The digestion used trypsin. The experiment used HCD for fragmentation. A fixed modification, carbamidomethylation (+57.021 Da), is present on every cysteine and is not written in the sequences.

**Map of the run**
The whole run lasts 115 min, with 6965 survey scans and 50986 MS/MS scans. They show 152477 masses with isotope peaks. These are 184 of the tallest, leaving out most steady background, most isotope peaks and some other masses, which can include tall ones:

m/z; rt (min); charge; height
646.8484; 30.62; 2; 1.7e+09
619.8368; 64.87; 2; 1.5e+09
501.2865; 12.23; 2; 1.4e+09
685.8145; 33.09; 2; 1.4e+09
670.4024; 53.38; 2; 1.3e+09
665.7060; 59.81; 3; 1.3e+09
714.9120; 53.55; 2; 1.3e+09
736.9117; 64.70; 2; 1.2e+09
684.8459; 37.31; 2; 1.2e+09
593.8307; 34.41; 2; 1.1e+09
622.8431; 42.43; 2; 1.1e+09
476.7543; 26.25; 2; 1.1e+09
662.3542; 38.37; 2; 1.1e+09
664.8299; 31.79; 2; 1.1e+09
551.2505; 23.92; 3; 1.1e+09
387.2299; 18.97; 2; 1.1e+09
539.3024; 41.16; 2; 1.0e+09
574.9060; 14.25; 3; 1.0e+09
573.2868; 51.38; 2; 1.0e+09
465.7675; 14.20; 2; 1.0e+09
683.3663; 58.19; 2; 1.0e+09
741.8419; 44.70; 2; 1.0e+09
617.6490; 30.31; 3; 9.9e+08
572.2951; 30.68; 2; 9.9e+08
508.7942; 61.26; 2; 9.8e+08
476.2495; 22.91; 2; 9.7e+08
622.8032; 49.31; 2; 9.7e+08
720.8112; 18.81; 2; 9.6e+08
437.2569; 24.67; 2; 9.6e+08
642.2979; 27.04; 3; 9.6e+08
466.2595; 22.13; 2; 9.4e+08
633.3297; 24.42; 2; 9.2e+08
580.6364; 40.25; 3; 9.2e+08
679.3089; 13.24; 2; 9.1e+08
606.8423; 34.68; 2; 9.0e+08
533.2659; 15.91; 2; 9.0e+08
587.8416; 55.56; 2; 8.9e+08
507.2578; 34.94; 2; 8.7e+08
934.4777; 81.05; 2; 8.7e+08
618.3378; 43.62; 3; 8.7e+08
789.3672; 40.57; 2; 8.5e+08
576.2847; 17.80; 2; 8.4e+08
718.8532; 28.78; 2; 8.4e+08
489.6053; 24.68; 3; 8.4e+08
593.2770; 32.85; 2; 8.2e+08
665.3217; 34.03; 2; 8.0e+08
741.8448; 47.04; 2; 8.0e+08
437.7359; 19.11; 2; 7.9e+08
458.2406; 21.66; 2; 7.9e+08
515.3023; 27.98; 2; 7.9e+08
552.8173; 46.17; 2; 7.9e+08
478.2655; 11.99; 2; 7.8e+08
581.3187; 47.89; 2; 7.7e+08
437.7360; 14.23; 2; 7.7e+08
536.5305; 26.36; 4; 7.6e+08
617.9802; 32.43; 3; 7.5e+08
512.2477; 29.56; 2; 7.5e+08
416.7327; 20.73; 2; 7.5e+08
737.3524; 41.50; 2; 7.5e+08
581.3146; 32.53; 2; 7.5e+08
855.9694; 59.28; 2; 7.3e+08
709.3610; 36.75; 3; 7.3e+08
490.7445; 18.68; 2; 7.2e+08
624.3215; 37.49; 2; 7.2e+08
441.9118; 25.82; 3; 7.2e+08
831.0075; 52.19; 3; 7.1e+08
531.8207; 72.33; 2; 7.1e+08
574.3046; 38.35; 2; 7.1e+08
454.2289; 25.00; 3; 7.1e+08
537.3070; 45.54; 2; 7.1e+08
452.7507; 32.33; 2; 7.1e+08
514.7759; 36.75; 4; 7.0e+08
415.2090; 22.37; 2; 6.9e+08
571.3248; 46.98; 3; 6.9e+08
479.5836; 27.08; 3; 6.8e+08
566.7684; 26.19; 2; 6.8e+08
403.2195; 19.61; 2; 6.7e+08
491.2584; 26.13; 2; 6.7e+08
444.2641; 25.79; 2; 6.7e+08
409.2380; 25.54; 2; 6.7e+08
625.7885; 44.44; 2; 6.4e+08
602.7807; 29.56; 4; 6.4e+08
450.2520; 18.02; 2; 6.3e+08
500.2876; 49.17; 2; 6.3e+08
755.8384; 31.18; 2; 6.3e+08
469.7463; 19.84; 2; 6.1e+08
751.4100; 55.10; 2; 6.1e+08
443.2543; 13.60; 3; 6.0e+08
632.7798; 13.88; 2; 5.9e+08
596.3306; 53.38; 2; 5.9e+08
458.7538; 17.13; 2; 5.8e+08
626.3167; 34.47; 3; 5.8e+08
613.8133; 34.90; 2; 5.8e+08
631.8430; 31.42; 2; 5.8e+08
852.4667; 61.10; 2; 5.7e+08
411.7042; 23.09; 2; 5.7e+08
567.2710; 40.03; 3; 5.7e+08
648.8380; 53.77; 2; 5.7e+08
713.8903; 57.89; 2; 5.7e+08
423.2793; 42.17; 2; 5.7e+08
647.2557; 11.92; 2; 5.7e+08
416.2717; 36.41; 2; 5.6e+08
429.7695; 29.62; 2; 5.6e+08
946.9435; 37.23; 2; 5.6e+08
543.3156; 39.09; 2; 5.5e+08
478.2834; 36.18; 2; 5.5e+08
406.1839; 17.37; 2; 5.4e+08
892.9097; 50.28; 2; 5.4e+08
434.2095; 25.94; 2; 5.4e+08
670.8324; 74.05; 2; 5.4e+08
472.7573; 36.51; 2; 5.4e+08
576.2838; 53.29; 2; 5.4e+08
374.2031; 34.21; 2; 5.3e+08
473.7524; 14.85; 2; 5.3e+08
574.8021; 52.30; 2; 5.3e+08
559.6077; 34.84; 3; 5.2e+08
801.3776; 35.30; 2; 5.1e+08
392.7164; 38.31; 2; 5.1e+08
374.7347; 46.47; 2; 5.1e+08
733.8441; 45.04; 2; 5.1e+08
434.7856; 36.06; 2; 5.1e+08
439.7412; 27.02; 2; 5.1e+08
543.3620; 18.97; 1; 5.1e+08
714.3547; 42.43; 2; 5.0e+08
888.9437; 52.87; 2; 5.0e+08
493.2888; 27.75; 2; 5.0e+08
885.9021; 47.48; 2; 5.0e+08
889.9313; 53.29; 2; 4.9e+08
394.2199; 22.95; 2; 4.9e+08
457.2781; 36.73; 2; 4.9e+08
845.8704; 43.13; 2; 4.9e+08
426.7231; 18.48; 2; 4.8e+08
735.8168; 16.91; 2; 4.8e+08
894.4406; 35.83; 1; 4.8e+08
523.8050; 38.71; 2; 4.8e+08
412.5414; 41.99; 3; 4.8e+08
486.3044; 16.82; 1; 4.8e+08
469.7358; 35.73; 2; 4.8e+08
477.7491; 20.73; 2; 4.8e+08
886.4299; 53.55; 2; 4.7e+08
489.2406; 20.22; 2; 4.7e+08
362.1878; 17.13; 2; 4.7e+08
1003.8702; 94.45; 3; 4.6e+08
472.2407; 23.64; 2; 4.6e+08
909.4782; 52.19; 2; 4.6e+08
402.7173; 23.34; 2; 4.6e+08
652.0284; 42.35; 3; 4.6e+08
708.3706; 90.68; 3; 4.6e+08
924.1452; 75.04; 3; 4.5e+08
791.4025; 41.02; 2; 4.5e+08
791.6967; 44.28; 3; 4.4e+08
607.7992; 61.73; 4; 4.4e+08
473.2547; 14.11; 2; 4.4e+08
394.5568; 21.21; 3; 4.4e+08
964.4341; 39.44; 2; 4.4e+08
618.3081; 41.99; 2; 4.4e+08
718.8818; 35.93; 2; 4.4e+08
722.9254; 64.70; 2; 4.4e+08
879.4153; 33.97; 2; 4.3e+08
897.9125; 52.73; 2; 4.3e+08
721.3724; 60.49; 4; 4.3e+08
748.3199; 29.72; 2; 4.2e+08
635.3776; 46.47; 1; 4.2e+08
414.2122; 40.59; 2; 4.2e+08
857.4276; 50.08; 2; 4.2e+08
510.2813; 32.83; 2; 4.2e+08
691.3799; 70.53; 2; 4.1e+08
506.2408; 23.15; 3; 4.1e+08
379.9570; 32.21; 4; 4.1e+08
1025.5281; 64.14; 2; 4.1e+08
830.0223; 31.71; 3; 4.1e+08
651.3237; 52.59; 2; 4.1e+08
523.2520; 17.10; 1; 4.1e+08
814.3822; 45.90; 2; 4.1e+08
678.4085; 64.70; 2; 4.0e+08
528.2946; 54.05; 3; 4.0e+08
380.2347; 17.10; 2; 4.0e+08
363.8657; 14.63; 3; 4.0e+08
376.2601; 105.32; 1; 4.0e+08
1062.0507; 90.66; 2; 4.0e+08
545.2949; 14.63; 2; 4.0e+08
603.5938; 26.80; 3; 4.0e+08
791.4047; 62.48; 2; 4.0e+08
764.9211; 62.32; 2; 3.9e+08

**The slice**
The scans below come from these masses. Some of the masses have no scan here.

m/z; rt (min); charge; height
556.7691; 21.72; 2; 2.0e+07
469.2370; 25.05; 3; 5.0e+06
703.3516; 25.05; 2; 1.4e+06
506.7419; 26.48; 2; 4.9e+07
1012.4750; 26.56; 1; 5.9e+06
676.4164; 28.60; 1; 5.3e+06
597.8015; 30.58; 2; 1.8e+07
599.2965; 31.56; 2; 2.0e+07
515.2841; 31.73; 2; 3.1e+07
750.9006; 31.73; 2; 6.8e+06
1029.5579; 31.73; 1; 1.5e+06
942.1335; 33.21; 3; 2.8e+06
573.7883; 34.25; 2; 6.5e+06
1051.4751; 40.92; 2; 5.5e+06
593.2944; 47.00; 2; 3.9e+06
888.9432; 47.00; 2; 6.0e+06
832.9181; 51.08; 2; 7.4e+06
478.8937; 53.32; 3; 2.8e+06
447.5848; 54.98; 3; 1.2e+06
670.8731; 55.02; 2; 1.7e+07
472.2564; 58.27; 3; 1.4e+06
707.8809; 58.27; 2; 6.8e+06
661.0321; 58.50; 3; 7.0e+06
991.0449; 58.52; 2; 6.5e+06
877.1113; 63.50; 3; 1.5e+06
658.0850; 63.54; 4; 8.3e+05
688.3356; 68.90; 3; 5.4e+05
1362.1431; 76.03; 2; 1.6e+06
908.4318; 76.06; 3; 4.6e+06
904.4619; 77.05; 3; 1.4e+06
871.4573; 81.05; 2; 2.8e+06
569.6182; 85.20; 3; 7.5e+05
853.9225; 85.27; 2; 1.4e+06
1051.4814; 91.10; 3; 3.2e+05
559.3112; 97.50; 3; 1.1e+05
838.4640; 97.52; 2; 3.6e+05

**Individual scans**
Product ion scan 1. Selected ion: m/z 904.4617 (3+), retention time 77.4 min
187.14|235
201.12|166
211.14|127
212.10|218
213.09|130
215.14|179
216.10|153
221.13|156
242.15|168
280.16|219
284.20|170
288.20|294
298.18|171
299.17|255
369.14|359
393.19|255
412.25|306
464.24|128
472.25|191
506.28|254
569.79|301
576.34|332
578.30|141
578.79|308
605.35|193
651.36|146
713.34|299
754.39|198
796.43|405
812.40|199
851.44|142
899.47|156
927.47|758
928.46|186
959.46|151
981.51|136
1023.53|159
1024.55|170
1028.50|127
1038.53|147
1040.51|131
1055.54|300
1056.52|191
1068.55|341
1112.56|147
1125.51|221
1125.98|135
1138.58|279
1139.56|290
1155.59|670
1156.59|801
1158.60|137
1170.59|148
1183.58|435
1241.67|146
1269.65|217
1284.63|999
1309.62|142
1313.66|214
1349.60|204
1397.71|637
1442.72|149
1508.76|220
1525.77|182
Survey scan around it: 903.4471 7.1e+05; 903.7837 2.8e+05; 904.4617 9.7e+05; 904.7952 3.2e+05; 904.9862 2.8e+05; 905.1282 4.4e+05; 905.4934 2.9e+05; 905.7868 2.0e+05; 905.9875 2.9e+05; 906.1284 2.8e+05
Sequence: DTVRPNLMQTLEGTPVFVHAGPFAN (99%)
What each peak is: int(TPV-H2O) 280.16; int(TPV) 298.18; b8 2+ 464.24; b4 472.25; b10-H2O 2+ 569.79; y11 2+ 578.30; b10 2+ 578.79; int(PVFVHA) 651.36; y7 713.34; b7 796.43; y8 812.40; a8 899.47; b8 927.47; b9 1055.54; b19 2+ 1068.55; b10-H2O 1138.58; b10-NH3 1139.56; y11 1155.59; b10 1156.59; y13 1313.66; y14 1442.72

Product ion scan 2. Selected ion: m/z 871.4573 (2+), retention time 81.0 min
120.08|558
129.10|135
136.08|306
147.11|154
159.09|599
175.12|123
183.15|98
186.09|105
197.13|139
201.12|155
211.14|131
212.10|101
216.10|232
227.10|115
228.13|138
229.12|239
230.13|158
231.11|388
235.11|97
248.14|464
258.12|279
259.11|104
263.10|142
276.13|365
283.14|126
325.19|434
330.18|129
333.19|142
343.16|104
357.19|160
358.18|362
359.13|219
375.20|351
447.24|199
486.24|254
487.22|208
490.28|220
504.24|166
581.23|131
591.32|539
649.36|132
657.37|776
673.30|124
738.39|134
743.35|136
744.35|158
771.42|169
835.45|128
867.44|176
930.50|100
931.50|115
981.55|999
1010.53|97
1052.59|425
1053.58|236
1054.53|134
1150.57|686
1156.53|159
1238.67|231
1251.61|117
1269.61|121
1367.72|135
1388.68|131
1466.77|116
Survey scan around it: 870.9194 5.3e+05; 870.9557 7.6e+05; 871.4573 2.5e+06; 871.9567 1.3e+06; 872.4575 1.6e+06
Sequence: QFVEWAPLNPLNWK (99%)
What each peak is: immonium F 120.08; y1-H2O 129.10; y1 147.11; immonium W 159.09; int(PL-CO) 183.15; int(VE-CO) 201.12; int(PL) 211.14; int(NP) 212.10; int(LN) 228.13; int(VE) 229.12; a2 248.14; b2-H2O 258.12; b2-NH3 259.11; b2 276.13; int(PLN) 325.19; y2 333.19; b3-H2O 357.19; b3-NH3 358.18; b3 375.20; y3 447.24; b4-H2O 486.24; b4-NH3 487.22; b4 504.24; y5 657.37; b5-NH3 673.30; b6-H2O 743.35; y6 771.42; y8 981.55; y9 1052.59; y10 1238.67; y11 1367.72; y12 1466.77

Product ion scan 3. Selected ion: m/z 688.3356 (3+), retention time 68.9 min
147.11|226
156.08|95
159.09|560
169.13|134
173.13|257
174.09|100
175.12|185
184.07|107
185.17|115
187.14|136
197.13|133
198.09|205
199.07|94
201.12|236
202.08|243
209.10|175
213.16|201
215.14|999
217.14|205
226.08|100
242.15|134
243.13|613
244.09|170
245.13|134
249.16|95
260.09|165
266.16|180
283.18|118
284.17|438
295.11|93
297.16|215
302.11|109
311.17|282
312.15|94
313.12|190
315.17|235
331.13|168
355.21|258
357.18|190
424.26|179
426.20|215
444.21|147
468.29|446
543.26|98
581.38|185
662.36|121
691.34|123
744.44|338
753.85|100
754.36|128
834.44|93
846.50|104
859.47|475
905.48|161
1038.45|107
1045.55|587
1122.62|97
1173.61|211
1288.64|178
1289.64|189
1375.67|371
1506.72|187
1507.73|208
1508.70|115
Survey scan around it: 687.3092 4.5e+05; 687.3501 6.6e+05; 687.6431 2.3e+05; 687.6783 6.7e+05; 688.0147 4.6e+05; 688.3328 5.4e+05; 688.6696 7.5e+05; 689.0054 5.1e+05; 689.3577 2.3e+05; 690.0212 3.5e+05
Sequence: LENSIMSDGAWDYLLAHK (99%)
What each peak is: y1 147.11; immonium W 159.09; int(SI-CO) 173.13; int(NS-CO) 174.09; int(NS-H2O) 184.07; int(SI) 201.12; int(NS) 202.08; int(AH) 209.10; a2 215.14; int(IM-CO) 217.14; int(EN-H2O) 226.08; b2 243.13; int(EN) 244.09; int(IM) 245.13; int(SDG) 260.09; y2-H2O 266.16; y2 284.17; int(NSI-H2O) 297.16; int(WD) 302.11; int(ENS-H2O) 313.12; int(NSI) 315.17; int(ENS) 331.13; y3 355.21; b3 357.18; b4-H2O 426.20; b4 444.21; y4 468.29; y5 581.38; y6 744.44; y13 2+ 753.85; y7 859.47; y8 1045.55; y10 1173.61; y11 1288.64; y11 13C 1289.64; y12 1375.67; y13 1506.72; y13 13C 1507.73

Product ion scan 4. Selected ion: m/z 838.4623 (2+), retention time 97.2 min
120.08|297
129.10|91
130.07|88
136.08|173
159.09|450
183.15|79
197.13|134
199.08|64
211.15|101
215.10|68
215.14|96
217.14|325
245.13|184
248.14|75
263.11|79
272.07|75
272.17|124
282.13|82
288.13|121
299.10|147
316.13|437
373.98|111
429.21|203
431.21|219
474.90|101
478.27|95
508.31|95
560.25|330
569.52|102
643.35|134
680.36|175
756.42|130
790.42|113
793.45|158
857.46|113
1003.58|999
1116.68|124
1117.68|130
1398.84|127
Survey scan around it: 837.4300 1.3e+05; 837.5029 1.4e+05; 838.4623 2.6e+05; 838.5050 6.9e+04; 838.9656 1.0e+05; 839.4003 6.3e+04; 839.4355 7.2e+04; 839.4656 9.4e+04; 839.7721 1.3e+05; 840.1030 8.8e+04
Sequence: MIWEIPIIGDFITK (99%)
What each peak is: immonium F 120.08; y1-H2O 129.10; immonium W 159.09; int(IP-CO) 183.15; int(IT-H2O) 197.13; int(IP) 211.15; int(IT) 215.14; a2 217.14; b2 245.13; int(WE-CO) 288.13; int(WE) 316.13; int(IWE) 429.21; b3 431.21; y4 508.31; b4 560.25; int(PIIGDF) 643.35; y6 680.36; y7 793.45; y9 1003.58; y10 1116.68; y10 13C 1117.68

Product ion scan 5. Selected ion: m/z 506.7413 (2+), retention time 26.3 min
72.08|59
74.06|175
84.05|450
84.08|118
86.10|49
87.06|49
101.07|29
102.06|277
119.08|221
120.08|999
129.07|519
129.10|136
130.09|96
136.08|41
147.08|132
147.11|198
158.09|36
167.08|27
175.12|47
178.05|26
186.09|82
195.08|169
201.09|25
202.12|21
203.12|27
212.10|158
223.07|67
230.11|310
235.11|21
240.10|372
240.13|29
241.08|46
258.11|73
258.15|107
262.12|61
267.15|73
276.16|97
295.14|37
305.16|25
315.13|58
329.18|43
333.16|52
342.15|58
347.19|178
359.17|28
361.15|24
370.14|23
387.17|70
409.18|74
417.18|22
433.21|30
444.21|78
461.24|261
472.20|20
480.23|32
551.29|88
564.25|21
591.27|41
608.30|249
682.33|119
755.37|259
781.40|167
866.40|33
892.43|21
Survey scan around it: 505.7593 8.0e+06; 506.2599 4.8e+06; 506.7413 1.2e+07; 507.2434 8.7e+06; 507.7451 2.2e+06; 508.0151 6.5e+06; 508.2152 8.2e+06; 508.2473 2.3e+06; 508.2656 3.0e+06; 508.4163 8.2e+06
Sequence: EQFFNAEK (99%)
What each peak is: immonium E-H2O 84.05; immonium K-NH3 84.08; immonium N 87.06; immonium Q 101.07; a1 102.06; immonium F 120.08; y1-H2O 129.10; y1-NH3 130.09; y1 147.11; int(NA-CO) 158.09; int(NA) 186.09; int(AE) 201.09; a2 230.11; b2-H2O 240.10; b2-NH3 241.08; b2 258.11; y2-H2O 258.15; int(FN) 262.12; int(FF-CO) 267.15; y2 276.16; int(FF) 295.14; int(NAE) 315.13; y3-H2O 329.18; int(FNA) 333.16; y3 347.19; b3-H2O 387.17; int(FFN) 409.18; y7-H2O 2+ 433.21; y4-NH3 444.21; y4 461.24; y5-NH3 591.27; y5 608.30; y6 755.37; y7-NH3 866.40

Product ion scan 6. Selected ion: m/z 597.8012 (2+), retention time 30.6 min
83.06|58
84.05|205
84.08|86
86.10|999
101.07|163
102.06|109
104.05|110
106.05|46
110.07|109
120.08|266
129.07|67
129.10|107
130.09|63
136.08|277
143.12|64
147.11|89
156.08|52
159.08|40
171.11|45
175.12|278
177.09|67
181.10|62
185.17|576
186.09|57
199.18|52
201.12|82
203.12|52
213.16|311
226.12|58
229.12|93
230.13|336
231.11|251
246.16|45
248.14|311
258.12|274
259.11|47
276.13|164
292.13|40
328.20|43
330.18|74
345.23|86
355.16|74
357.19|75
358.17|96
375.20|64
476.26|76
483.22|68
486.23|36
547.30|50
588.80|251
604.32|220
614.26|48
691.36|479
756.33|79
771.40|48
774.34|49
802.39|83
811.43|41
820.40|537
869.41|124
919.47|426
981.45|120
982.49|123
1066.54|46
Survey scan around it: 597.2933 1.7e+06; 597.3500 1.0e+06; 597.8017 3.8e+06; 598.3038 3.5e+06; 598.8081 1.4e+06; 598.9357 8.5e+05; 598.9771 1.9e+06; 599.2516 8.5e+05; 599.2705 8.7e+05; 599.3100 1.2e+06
Sequence: QFVESGAMAVR (99%)
What each peak is: immonium E-H2O 84.05; a1 101.07; immonium E 102.06; immonium M 104.05; immonium F 120.08; int(GA) 129.07; int(AV-CO) 143.12; int(AV) 171.11; y1 175.12; int(VE-CO) 201.12; int(VE) 229.12; a2 248.14; b2-H2O 258.12; b2-NH3 259.11; b2 276.13; y3-NH3 328.20; y3 345.23; b3-H2O 357.19; b3-NH3 358.17; b3 375.20; y4 476.26; b4-H2O 486.23; y5 547.30; precursor-H2O 2+ 588.80; y6 604.32; y7 691.36; y8-H2O 802.39; y8 820.40; y9 919.47; y10 1066.54

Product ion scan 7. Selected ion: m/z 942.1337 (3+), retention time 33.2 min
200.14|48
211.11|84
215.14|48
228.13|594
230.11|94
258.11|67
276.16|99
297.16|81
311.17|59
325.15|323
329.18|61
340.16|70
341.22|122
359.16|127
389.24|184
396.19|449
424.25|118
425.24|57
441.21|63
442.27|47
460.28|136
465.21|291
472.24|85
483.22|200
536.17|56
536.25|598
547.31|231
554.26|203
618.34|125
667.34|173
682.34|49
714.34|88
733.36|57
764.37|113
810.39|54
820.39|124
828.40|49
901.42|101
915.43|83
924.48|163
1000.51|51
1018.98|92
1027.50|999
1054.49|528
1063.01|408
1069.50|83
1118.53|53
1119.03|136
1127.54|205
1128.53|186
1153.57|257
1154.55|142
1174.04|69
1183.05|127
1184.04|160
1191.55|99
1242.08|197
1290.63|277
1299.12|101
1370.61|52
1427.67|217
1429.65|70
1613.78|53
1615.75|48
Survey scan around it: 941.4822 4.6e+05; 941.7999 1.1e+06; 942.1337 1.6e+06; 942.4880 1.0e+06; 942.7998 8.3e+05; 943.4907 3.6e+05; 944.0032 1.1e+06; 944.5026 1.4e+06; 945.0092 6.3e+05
Sequence: LNLTQEAPQNTSVHHVSFSSGGASAQR selected as M+1 (99%)
What each peak is: a2 200.14; b2-NH3 211.11; int(LT) 215.14; b2 228.13; int(TQ) 230.11; int(QE) 258.11; int(APQ) 297.16; int(NLT-H2O) 311.17; int(NLT) 329.18; int(PQN) 340.16; b3 341.22; int(TQE) 359.16; b4-H2O 424.25; b4-NH3 425.24; int(PQNT) 441.21; b4 442.27; int(LTQE) 472.24; b6-NH3 682.34; y14 2+ 714.34; y8 733.36; y9 820.39; y24 3+ 828.40; y20-NH3 2+ 1018.98; y20 2+ 1027.50; y11 1054.49; y21 2+ 1063.01; y22-H2O 2+ 1118.53; y22-NH3 2+ 1119.03; y22 2+ 1127.54; y12 1153.57; y23-NH3 2+ 1183.05; y23 2+ 1191.55; y24 2+ 1242.08; y13 1290.63; y14 1427.67; y16 1613.78

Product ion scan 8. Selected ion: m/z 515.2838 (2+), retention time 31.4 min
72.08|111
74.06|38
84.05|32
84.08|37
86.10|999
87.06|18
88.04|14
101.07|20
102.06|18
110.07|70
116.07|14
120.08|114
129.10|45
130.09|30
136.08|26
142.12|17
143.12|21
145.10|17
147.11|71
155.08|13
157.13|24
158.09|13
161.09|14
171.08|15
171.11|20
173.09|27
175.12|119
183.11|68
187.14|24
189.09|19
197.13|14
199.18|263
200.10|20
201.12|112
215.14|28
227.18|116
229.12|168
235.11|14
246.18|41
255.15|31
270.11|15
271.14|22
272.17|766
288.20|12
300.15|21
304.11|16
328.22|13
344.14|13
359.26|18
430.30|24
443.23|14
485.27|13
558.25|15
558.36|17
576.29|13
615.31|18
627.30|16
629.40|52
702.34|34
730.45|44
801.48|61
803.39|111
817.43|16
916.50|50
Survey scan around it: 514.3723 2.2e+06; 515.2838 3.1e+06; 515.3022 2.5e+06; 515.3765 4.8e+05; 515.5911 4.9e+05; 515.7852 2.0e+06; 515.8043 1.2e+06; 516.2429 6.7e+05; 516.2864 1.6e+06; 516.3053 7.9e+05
Sequence: LLTSDIDPR (99%)
What each peak is: immonium T 74.06; immonium L/I 86.10; immonium D 88.04; y1-NH3 158.09; int(TS-CO) 161.09; int(TS-H2O) 171.08; y1 175.12; int(LT-CO) 187.14; int(TS) 189.09; int(LT-H2O) 197.13; a2 199.18; int(LT) 215.14; b2 227.18; y2-NH3 255.15; y2 272.17; int(TSD) 304.11; b3 328.22; int(DID) 344.14; y5 615.31; y6 702.34; y7 803.39
Probably co-isolated: LDATAQALVK, charge 2, m/z 515.30; its peaks: y1 147.11; b2 229.12; y2 246.18; b3 300.15; y3 359.26; y4 430.30; y5 558.36; y6 629.40; y7 730.45; y8 801.48; y9 916.50

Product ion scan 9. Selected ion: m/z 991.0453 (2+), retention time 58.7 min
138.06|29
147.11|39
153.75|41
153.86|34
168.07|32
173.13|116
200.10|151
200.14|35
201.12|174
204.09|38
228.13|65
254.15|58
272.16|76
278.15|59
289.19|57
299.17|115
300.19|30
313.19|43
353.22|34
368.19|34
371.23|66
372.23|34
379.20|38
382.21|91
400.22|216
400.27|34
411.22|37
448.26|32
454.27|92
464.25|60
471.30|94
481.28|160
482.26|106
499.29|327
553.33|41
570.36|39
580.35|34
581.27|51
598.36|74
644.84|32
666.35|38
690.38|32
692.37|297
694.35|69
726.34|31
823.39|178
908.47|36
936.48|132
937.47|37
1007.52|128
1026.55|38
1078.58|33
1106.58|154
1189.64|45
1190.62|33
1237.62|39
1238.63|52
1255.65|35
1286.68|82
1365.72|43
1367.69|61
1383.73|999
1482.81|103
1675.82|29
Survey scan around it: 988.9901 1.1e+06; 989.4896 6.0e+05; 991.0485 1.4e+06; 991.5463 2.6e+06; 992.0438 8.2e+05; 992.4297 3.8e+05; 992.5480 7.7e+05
Sequence: SLAQVVPPGSQNIEIAVMK (99%)
What each peak is: y1 147.11; a2 173.13; int(AQ) 200.10; int(QV-CO) 200.14; b2 201.12; int(QV) 228.13; b3-H2O 254.15; b3 272.16; y2 278.15; int(AQV) 299.17; int(LAQ) 313.19; a4 372.23; b4-H2O 382.21; b4 400.22; y4 448.26; b5-H2O 481.28; b5-NH3 482.26; b5 499.29; a6 570.36; b6-H2O 580.35; int(PPGSQN) 581.27; b6 598.36; y6 690.38; y13 2+ 692.37; y12 1286.68; y13-H2O 1365.72; y13 1383.73; y14 1482.81

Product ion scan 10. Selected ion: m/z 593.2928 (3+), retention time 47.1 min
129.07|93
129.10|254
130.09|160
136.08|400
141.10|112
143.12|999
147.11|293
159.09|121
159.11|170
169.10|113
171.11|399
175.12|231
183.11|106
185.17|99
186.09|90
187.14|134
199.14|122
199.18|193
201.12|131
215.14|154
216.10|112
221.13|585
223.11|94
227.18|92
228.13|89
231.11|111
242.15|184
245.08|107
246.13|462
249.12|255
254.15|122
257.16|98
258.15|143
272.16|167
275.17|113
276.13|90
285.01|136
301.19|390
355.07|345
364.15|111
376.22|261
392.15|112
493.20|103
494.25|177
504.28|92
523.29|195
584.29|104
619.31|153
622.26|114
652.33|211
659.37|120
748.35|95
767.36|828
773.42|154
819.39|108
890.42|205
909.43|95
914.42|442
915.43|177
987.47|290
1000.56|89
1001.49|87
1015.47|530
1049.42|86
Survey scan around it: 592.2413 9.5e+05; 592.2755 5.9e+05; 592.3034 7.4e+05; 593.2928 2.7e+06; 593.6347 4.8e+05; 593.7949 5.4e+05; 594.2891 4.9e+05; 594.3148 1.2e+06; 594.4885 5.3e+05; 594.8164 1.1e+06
Sequence: GAAGSTVFVPAAEDIESR selected as M+1 (85%)
What each peak is: b2 129.07; y1 175.12; y9 2+ 494.25; y4 504.28; y5 619.31; y6 748.35; y7 819.39; y8 890.42; y9 987.47

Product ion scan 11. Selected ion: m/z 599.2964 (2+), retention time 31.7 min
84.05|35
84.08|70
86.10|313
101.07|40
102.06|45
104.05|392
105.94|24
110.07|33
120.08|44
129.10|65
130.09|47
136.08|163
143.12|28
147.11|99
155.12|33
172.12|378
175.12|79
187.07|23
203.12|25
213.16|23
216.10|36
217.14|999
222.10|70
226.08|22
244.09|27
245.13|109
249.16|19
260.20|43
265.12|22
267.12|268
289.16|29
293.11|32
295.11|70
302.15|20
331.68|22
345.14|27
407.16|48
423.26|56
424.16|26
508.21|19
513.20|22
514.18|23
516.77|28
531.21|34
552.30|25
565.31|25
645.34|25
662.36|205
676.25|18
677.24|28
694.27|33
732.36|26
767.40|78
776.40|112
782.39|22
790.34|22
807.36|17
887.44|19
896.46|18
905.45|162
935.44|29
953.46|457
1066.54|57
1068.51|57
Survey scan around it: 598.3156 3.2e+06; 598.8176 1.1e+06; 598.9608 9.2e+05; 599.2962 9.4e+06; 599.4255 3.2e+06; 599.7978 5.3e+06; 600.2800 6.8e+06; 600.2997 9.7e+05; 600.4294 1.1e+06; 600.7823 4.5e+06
Sequence: MIGETNEYIK (99%)
What each peak is: immonium E-H2O 84.05; immonium K-NH3 84.08; immonium L/I 86.10; immonium E 102.06; immonium M 104.05; y1-H2O 129.10; y1-NH3 130.09; immonium Y 136.08; y1 147.11; int(GE) 187.07; int(TN) 216.10; a2 217.14; int(NE-H2O) 226.08; int(NE) 244.09; b2 245.13; y2 260.20; int(EY-CO) 265.12; int(EY) 293.11; b3 302.15; int(ETN) 345.14; int(NEY) 407.16; y3 423.26; int(TNEY) 508.21; y4 552.30; y6 767.40; y8-H2O 935.44; y8 953.46; y9 1066.54

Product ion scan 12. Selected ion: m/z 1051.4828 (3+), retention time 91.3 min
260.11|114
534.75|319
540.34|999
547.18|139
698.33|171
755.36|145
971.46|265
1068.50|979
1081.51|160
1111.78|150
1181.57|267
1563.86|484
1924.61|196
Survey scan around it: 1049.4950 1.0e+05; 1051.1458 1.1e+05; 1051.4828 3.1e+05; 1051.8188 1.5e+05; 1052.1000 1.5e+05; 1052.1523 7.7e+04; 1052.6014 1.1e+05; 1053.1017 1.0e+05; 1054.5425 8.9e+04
Sequence: GMAAEFAPIASNIYQCMDLPCLCSYLR selected as M+1 (60%)
What each peak is: b3 260.11; y8 2+ 534.75; y5 698.33; y7 971.46; y8 1068.50; y9 1181.57

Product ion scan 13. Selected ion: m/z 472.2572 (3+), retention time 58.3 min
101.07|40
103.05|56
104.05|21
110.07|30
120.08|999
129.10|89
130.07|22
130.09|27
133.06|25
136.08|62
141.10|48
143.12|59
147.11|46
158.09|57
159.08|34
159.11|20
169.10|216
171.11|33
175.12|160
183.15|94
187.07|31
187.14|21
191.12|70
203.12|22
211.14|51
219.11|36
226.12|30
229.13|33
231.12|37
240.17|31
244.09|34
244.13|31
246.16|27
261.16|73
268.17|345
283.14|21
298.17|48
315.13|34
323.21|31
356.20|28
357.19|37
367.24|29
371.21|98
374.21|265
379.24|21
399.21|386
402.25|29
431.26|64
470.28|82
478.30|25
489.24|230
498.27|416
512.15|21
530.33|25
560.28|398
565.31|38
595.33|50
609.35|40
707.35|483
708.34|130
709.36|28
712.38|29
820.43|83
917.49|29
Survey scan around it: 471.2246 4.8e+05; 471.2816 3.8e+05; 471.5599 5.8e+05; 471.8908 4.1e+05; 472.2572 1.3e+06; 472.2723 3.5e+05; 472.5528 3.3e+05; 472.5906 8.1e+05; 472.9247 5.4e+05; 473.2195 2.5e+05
Sequence: PAVMVPLFADQAR (99%)
What each peak is: immonium Q 101.07; immonium M 104.05; immonium F 120.08; a2 141.10; int(AV-CO) 143.12; y1-NH3 158.09; int(AD-CO) 159.08; b2 169.10; int(AV) 171.11; y1 175.12; int(PL-CO) 183.15; int(AD) 187.07; int(FA-CO) 191.12; int(VM-CO) 203.12; int(PL) 211.14; int(FA) 219.11; y2-NH3 229.13; int(VM) 231.12; a3 240.17; int(DQ) 244.09; y2 246.16; b3 268.17; int(ADQ) 315.13; y3-H2O 356.20; y3-NH3 357.19; a4 371.21; y3 374.21; b4 399.21; a5 470.28; y4 489.24; b5 498.27; y5 560.28; b6 595.33; y6 707.35; y7 820.43; y8 917.49

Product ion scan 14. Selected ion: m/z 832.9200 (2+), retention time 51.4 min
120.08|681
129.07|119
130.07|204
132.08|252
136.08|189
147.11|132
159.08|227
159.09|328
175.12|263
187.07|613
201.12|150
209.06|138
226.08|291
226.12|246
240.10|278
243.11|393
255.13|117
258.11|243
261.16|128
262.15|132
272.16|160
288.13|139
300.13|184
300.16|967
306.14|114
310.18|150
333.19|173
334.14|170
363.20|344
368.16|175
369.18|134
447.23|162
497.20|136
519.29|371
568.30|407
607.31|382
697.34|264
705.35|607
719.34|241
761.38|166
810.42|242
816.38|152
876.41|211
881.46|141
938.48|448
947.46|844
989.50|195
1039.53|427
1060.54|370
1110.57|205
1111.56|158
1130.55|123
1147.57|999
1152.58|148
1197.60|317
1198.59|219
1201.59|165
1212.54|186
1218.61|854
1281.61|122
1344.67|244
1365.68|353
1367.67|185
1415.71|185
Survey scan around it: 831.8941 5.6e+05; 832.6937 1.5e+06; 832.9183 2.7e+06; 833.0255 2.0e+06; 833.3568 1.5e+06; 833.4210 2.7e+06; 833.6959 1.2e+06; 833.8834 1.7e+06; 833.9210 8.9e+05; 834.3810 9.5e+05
Sequence: DALFASLNQGEGVTSR (99%)
What each peak is: immonium F 120.08; a2 159.08; y1 175.12; b2 187.07; int(SL) 201.12; int(LF) 261.16; y2 262.15; a3 272.16; int(FAS-H2O) 288.13; b3 300.16; int(FAS) 306.14; y3 363.20; b4 447.23; y5 519.29; y7 705.35; y8-NH3 816.38; y9 947.46; y10 1060.54; y11-NH3 1130.55; y11 1147.57; y12-NH3 1201.59; y12 1218.61; y13 1365.68
Probably co-isolated: NQGMCGSCWAFSATGALEGQHAR, charge 3, m/z 832.69; its peaks: b2 243.11; b3 300.13; y5 568.30; y6 697.34; y7 810.42; y8 881.46; y9 938.48; y10 1039.53; y11 1110.57; y12 1197.60; y13 1344.67; y14 1415.71

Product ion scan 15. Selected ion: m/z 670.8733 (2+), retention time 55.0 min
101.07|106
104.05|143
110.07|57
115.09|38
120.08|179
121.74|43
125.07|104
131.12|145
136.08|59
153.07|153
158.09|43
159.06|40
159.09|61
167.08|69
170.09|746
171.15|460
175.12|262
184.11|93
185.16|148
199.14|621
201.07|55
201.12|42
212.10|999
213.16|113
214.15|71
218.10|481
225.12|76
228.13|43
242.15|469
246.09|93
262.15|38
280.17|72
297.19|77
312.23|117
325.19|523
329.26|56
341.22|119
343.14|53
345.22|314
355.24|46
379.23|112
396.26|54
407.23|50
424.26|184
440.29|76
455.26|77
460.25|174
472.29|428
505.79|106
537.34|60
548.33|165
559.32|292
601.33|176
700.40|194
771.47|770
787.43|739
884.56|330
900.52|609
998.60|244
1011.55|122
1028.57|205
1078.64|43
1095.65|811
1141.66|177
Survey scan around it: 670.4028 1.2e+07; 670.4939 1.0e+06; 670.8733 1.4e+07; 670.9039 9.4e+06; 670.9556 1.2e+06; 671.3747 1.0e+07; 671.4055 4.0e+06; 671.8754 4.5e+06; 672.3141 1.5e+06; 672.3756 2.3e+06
Sequence: NMPNIVLVDAVR (99%)
What each peak is: immonium M 104.05; y1-NH3 158.09; y1 175.12; a2 218.10; b2 246.09; int(PNI) 325.19; b3 343.14; y3 345.22; int(PNIV) 424.26; y4 460.25; int(PNIVL) 537.34; y10 2+ 548.33; y5 559.32; y7 771.47; y8 884.56; y9 998.60; y10-NH3 1078.64; y10 1095.65
Probably co-isolated: VVLQLSVEPLSR, charge 2, m/z 670.40; its peaks: b2 199.14; y2 262.15; b3 312.23; b4 440.29; y4 472.29; y5 601.33; y6 700.40; y7 787.43; y8 900.52; y9 1028.57; y10 1141.66

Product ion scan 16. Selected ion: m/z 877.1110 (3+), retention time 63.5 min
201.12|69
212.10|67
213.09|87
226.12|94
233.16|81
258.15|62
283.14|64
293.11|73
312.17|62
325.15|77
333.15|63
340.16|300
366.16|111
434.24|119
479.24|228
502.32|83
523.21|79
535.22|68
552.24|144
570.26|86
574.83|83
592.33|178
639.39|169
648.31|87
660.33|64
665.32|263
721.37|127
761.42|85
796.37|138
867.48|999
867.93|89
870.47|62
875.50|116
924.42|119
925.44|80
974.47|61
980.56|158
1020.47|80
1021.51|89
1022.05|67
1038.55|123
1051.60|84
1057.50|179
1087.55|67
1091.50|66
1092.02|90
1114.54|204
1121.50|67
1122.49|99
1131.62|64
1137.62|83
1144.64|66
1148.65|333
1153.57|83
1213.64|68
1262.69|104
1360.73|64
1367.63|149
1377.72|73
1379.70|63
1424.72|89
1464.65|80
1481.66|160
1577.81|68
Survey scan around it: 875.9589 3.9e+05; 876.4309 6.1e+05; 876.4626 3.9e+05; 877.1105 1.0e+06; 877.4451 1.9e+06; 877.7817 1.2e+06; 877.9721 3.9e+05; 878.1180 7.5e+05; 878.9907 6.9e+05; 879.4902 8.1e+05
Sequence: PAGNPDLMQQSLDNPAIPMHLIEK (99%)
What each peak is: int(SL) 201.12; int(NP) 212.10; int(PD) 213.09; b3 226.12; y2-H2O 258.15; int(NPA) 283.14; a4 312.17; b4 340.16; int(PMH) 366.16; y7 2+ 434.24; int(IPMH) 479.24; y4 502.32; b6-NH3 535.22; b6 552.24; y10 2+ 574.83; y5 639.39; b7 665.32; int(PMHLIE) 721.37; b8 796.37; y7 867.48; b9 924.42; y8 980.56; y9 1051.60; b11-H2O 1121.50; b11-NH3 1122.49; y10-NH3 1131.62; y10 1148.65; y11 1262.69; b13 1367.63; y12 1377.72; b14-NH3 1464.65; b14 1481.66

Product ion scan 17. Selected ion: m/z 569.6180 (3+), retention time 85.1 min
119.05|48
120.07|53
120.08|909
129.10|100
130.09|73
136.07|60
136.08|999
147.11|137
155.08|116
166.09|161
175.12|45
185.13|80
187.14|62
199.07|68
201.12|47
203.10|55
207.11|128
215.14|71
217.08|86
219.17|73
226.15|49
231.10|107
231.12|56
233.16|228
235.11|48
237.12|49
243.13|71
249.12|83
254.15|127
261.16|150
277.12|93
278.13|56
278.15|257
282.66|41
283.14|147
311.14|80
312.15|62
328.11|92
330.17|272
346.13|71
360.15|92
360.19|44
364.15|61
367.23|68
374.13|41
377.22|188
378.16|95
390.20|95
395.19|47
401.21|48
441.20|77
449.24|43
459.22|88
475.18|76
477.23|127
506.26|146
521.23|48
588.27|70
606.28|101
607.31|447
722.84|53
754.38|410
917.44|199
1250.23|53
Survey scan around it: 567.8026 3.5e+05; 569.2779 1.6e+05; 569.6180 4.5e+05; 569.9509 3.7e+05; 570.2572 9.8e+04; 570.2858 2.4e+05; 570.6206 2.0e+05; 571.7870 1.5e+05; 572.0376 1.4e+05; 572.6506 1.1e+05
Sequence: LFESELAYFTEVMK (99%)
What each peak is: immonium F 120.08; y1-H2O 129.10; y1-NH3 130.09; immonium Y 136.08; y1 147.11; int(LA) 185.13; int(ES-H2O) 199.07; int(TE-CO) 203.10; int(AY-CO) 207.11; int(EL-CO) 215.14; int(ES) 217.08; int(TE) 231.10; int(VM) 231.12; a2 233.16; int(AY) 235.11; int(EL) 243.13; int(FT) 249.12; b2 261.16; int(FE) 277.12; y2 278.15; int(YF-CO) 283.14; int(YF) 311.14; int(SEL-H2O) 312.15; int(SEL) 330.17; y3-NH3 360.19; int(FES) 364.15; y3 377.22; b3 390.20; a4 449.24; y7 2+ 459.22; b4 477.23; y4 506.26; b5-H2O 588.27; b5 606.28; y5 607.31; y6 754.38; y7 917.44

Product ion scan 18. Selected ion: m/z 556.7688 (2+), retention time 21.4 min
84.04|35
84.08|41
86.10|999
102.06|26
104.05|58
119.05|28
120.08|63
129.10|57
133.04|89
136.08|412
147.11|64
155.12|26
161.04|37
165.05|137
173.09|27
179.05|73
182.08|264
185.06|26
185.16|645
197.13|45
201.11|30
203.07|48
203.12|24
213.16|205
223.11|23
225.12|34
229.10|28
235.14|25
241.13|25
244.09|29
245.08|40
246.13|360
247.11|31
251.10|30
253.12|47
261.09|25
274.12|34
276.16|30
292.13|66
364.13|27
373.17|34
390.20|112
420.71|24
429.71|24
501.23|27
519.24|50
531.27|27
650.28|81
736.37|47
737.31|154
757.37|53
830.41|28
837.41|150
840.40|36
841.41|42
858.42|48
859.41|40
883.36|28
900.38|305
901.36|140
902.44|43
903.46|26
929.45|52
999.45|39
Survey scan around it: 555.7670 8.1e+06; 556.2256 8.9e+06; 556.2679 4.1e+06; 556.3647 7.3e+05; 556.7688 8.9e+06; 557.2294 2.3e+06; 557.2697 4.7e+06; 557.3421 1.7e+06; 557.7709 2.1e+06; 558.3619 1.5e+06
Sequence: IVYSMENEK (99%)
What each peak is: immonium E-H2O 84.04; immonium K-NH3 84.08; immonium L/I 86.10; immonium E 102.06; immonium M 104.05; y1-H2O 129.10; immonium Y 136.08; y1 147.11; a2 185.16; b2 213.16; int(YS-CO) 223.11; int(EN) 244.09; int(YS) 251.10; int(ME) 261.09; y2 276.16; y3-NH3 373.17; y3 390.20; y4-H2O 501.23; y4 519.24; y5 650.28; y6 737.31; y7-NH3 883.36; y7 900.38; y8 999.45

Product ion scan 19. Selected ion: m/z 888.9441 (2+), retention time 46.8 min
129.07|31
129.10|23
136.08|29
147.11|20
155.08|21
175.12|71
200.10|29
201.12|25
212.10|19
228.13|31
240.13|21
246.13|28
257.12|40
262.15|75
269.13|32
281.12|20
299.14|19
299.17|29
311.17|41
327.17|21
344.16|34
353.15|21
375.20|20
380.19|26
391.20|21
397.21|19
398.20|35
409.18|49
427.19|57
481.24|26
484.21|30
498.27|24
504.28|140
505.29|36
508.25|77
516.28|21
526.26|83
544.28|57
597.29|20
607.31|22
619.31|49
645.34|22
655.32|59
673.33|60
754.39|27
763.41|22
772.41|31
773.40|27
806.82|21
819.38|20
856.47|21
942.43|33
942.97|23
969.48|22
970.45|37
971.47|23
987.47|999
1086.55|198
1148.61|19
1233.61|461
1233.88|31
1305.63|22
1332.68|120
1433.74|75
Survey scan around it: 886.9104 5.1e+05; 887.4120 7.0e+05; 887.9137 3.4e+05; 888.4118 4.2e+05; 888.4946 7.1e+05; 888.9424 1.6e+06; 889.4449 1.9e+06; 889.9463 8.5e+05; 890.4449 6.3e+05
Sequence: GAAGSTVFVPAAEDIESR (99%)
What each peak is: b2 129.07; y1 175.12; b3 200.10; int(TV) 201.12; int(PAA) 240.13; b4 257.12; y2 262.15; b5 344.16; y3 391.20; b6-H2O 427.19; y4 504.28; a7 516.28; b7-H2O 526.26; b7 544.28; int(PAAEDI) 597.29; y5 619.31; b8-H2O 673.33; b9-H2O 772.41; y7 819.38; y9-H2O 969.48; y9-NH3 970.45; y9 987.47; y10 1086.55; y11 1233.61; y12 1332.68; y13 1433.74

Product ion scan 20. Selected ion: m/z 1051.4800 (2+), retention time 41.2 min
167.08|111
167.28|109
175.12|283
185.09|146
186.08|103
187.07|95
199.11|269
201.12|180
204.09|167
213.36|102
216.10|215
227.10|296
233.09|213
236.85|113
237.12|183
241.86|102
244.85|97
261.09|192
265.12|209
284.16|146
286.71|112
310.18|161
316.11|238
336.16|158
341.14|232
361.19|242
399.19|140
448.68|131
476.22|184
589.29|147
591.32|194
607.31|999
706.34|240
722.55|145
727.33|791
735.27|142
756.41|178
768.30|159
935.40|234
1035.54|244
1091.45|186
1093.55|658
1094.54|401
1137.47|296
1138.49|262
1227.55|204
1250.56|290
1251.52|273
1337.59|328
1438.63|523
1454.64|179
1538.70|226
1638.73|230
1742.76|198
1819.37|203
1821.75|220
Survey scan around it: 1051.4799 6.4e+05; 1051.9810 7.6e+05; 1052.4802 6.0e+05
Sequence: TYAQTVTSLSDNDDTSIDR (99%)
What each peak is: y1 175.12; a2 237.12; b2 265.12; b3 336.16; y5 591.32; y6 706.34; y8 935.40; y10 1137.47; y11 1250.56; y12 1337.59; y13 1438.63; y15 1638.73

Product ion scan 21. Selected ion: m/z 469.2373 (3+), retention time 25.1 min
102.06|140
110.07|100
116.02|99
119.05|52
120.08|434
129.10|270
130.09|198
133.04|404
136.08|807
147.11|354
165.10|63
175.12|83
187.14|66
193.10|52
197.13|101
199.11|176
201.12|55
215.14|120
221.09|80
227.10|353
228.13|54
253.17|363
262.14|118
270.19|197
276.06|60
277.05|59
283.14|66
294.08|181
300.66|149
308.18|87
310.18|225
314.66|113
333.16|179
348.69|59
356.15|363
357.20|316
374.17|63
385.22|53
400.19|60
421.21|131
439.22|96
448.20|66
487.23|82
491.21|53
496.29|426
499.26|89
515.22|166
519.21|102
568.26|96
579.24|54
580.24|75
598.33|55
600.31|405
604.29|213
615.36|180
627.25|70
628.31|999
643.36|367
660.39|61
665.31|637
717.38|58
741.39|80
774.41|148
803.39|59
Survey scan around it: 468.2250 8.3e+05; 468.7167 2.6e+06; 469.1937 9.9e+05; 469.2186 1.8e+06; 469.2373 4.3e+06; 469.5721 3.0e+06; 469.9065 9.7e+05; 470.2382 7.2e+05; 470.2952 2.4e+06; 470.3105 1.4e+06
Sequence: IDRNEIPEEYK (98%)
What each peak is: immonium E 102.06; y1-H2O 129.10; y1-NH3 130.09; immonium Y 136.08; y1 147.11; a2 201.12; y2 310.18; b5 2+ 314.66; y5 2+ 333.16; int(PEE) 356.15; b3 385.22; int(RNE) 400.19; y3-H2O 421.21; y3 439.22; b4 499.26; int(DRNE) 515.22; int(PEEY) 519.21; y4 568.26; a5 600.31; b5 628.31; y5 665.31; b6 741.39

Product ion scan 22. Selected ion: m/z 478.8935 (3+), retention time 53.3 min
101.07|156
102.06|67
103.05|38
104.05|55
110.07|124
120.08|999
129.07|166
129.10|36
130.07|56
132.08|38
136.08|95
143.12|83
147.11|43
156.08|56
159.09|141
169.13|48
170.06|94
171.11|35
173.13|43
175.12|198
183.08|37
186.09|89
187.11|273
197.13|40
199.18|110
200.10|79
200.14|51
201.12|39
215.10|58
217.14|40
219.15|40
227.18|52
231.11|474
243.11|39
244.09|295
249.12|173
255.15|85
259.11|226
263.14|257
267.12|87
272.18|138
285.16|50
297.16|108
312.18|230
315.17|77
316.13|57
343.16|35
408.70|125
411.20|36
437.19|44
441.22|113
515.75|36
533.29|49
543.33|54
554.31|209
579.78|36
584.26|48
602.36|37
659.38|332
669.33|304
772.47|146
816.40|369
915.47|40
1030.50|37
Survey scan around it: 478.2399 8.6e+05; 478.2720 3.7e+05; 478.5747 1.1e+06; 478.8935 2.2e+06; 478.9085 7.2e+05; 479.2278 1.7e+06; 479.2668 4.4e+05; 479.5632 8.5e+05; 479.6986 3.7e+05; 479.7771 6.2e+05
Sequence: EFGADVFDLEHR (99%)
What each peak is: int(GA-CO) 101.07; a1 102.06; immonium H 110.07; immonium F 120.08; int(GA) 129.07; y1 175.12; int(DV-CO) 187.11; int(DV) 215.10; int(GAD) 244.09; a2 249.12; b2-H2O 259.11; y2 312.18; b3-H2O 316.13; int(GADV) 343.16; y6 2+ 408.70; y3 441.22; y8 2+ 515.75; y4 554.31; y10 2+ 579.78; y5 669.33; y6 816.40; y7 915.47; y8 1030.50

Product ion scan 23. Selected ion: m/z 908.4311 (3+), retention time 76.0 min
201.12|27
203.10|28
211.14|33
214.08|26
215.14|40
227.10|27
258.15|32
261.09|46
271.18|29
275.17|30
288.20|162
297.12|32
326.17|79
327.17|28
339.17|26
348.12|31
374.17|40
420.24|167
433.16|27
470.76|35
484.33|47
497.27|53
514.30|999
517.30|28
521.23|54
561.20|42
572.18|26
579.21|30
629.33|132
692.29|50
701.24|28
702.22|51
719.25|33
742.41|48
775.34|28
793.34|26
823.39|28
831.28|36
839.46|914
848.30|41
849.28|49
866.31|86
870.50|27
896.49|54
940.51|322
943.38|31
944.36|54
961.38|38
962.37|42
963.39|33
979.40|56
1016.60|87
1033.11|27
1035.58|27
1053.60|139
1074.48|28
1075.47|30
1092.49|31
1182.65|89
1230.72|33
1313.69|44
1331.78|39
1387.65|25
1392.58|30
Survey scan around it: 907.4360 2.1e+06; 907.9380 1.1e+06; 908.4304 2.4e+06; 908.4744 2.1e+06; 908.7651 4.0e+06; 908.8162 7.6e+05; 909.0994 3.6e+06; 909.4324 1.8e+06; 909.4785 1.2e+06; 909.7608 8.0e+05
Sequence: TTDDDGNFLLSGSSMELTPIDPELR (99%)
What each peak is: int(LS) 201.12; b2 203.10; int(PI) 211.14; int(LT) 215.14; int(PE) 227.10; int(LSG) 258.15; int(ME) 261.09; y2-NH3 271.18; y2 288.20; int(PID) 326.17; int(SME) 348.12; y7 2+ 420.24; b4 433.16; y8 2+ 470.76; y4-NH3 497.27; y4 514.30; y5 629.33; b7-H2O 701.24; b7-NH3 702.22; b7 719.25; y6 742.41; y7 839.46; b8-H2O 848.30; b8-NH3 849.28; b8 866.31; y8 940.51; b9-H2O 961.38; b9-NH3 962.37; b9 979.40; y9-H2O 1035.58; y9 1053.60; b10-H2O 1074.48; b10-NH3 1075.47; b10 1092.49; y10 1182.65; b14-H2O 1392.58

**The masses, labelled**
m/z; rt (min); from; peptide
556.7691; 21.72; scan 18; IVYSMENEK
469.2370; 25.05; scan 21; IDRNEIPEEYK
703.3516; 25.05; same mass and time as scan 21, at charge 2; IDRNEIPEEYK
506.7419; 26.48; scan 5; EQFFNAEK
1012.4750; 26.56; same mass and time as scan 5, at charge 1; EQFFNAEK
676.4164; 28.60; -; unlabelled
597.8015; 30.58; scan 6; QFVESGAMAVR
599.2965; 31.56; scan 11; MIGETNEYIK
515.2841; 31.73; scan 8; LLTSDIDPR
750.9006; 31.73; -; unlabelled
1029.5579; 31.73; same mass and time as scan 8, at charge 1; LLTSDIDPR
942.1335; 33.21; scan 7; LNLTQEAPQNTSVHHVSFSSGGASAQR selected as M+1
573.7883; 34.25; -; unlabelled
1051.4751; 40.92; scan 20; TYAQTVTSLSDNDDTSIDR
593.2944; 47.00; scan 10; GAAGSTVFVPAAEDIESR selected as M+1
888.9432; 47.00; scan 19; GAAGSTVFVPAAEDIESR
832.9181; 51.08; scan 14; DALFASLNQGEGVTSR
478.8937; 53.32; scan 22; EFGADVFDLEHR
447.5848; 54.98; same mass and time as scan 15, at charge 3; NMPNIVLVDAVR
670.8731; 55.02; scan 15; NMPNIVLVDAVR
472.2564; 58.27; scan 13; PAVMVPLFADQAR
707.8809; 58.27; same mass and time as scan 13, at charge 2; PAVMVPLFADQAR
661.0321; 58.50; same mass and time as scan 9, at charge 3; SLAQVVPPGSQNIEIAVMK
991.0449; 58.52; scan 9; SLAQVVPPGSQNIEIAVMK
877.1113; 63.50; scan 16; PAGNPDLMQQSLDNPAIPMHLIEK
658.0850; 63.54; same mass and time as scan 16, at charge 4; PAGNPDLMQQSLDNPAIPMHLIEK
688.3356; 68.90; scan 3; LENSIMSDGAWDYLLAHK
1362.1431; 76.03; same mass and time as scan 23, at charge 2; TTDDDGNFLLSGSSMELTPIDPELR
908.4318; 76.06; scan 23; TTDDDGNFLLSGSSMELTPIDPELR
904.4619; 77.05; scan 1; DTVRPNLMQTLEGTPVFVHAGPFAN
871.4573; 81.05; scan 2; QFVEWAPLNPLNWK
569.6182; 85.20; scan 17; LFESELAYFTEVMK
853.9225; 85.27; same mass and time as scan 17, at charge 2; LFESELAYFTEVMK
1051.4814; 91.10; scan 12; GMAAEFAPIASNIYQCMDLPCLCSYLR selected as M+1 (uncertain)
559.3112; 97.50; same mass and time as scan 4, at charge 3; MIWEIPIIGDFITK
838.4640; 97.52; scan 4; MIWEIPIIGDFITK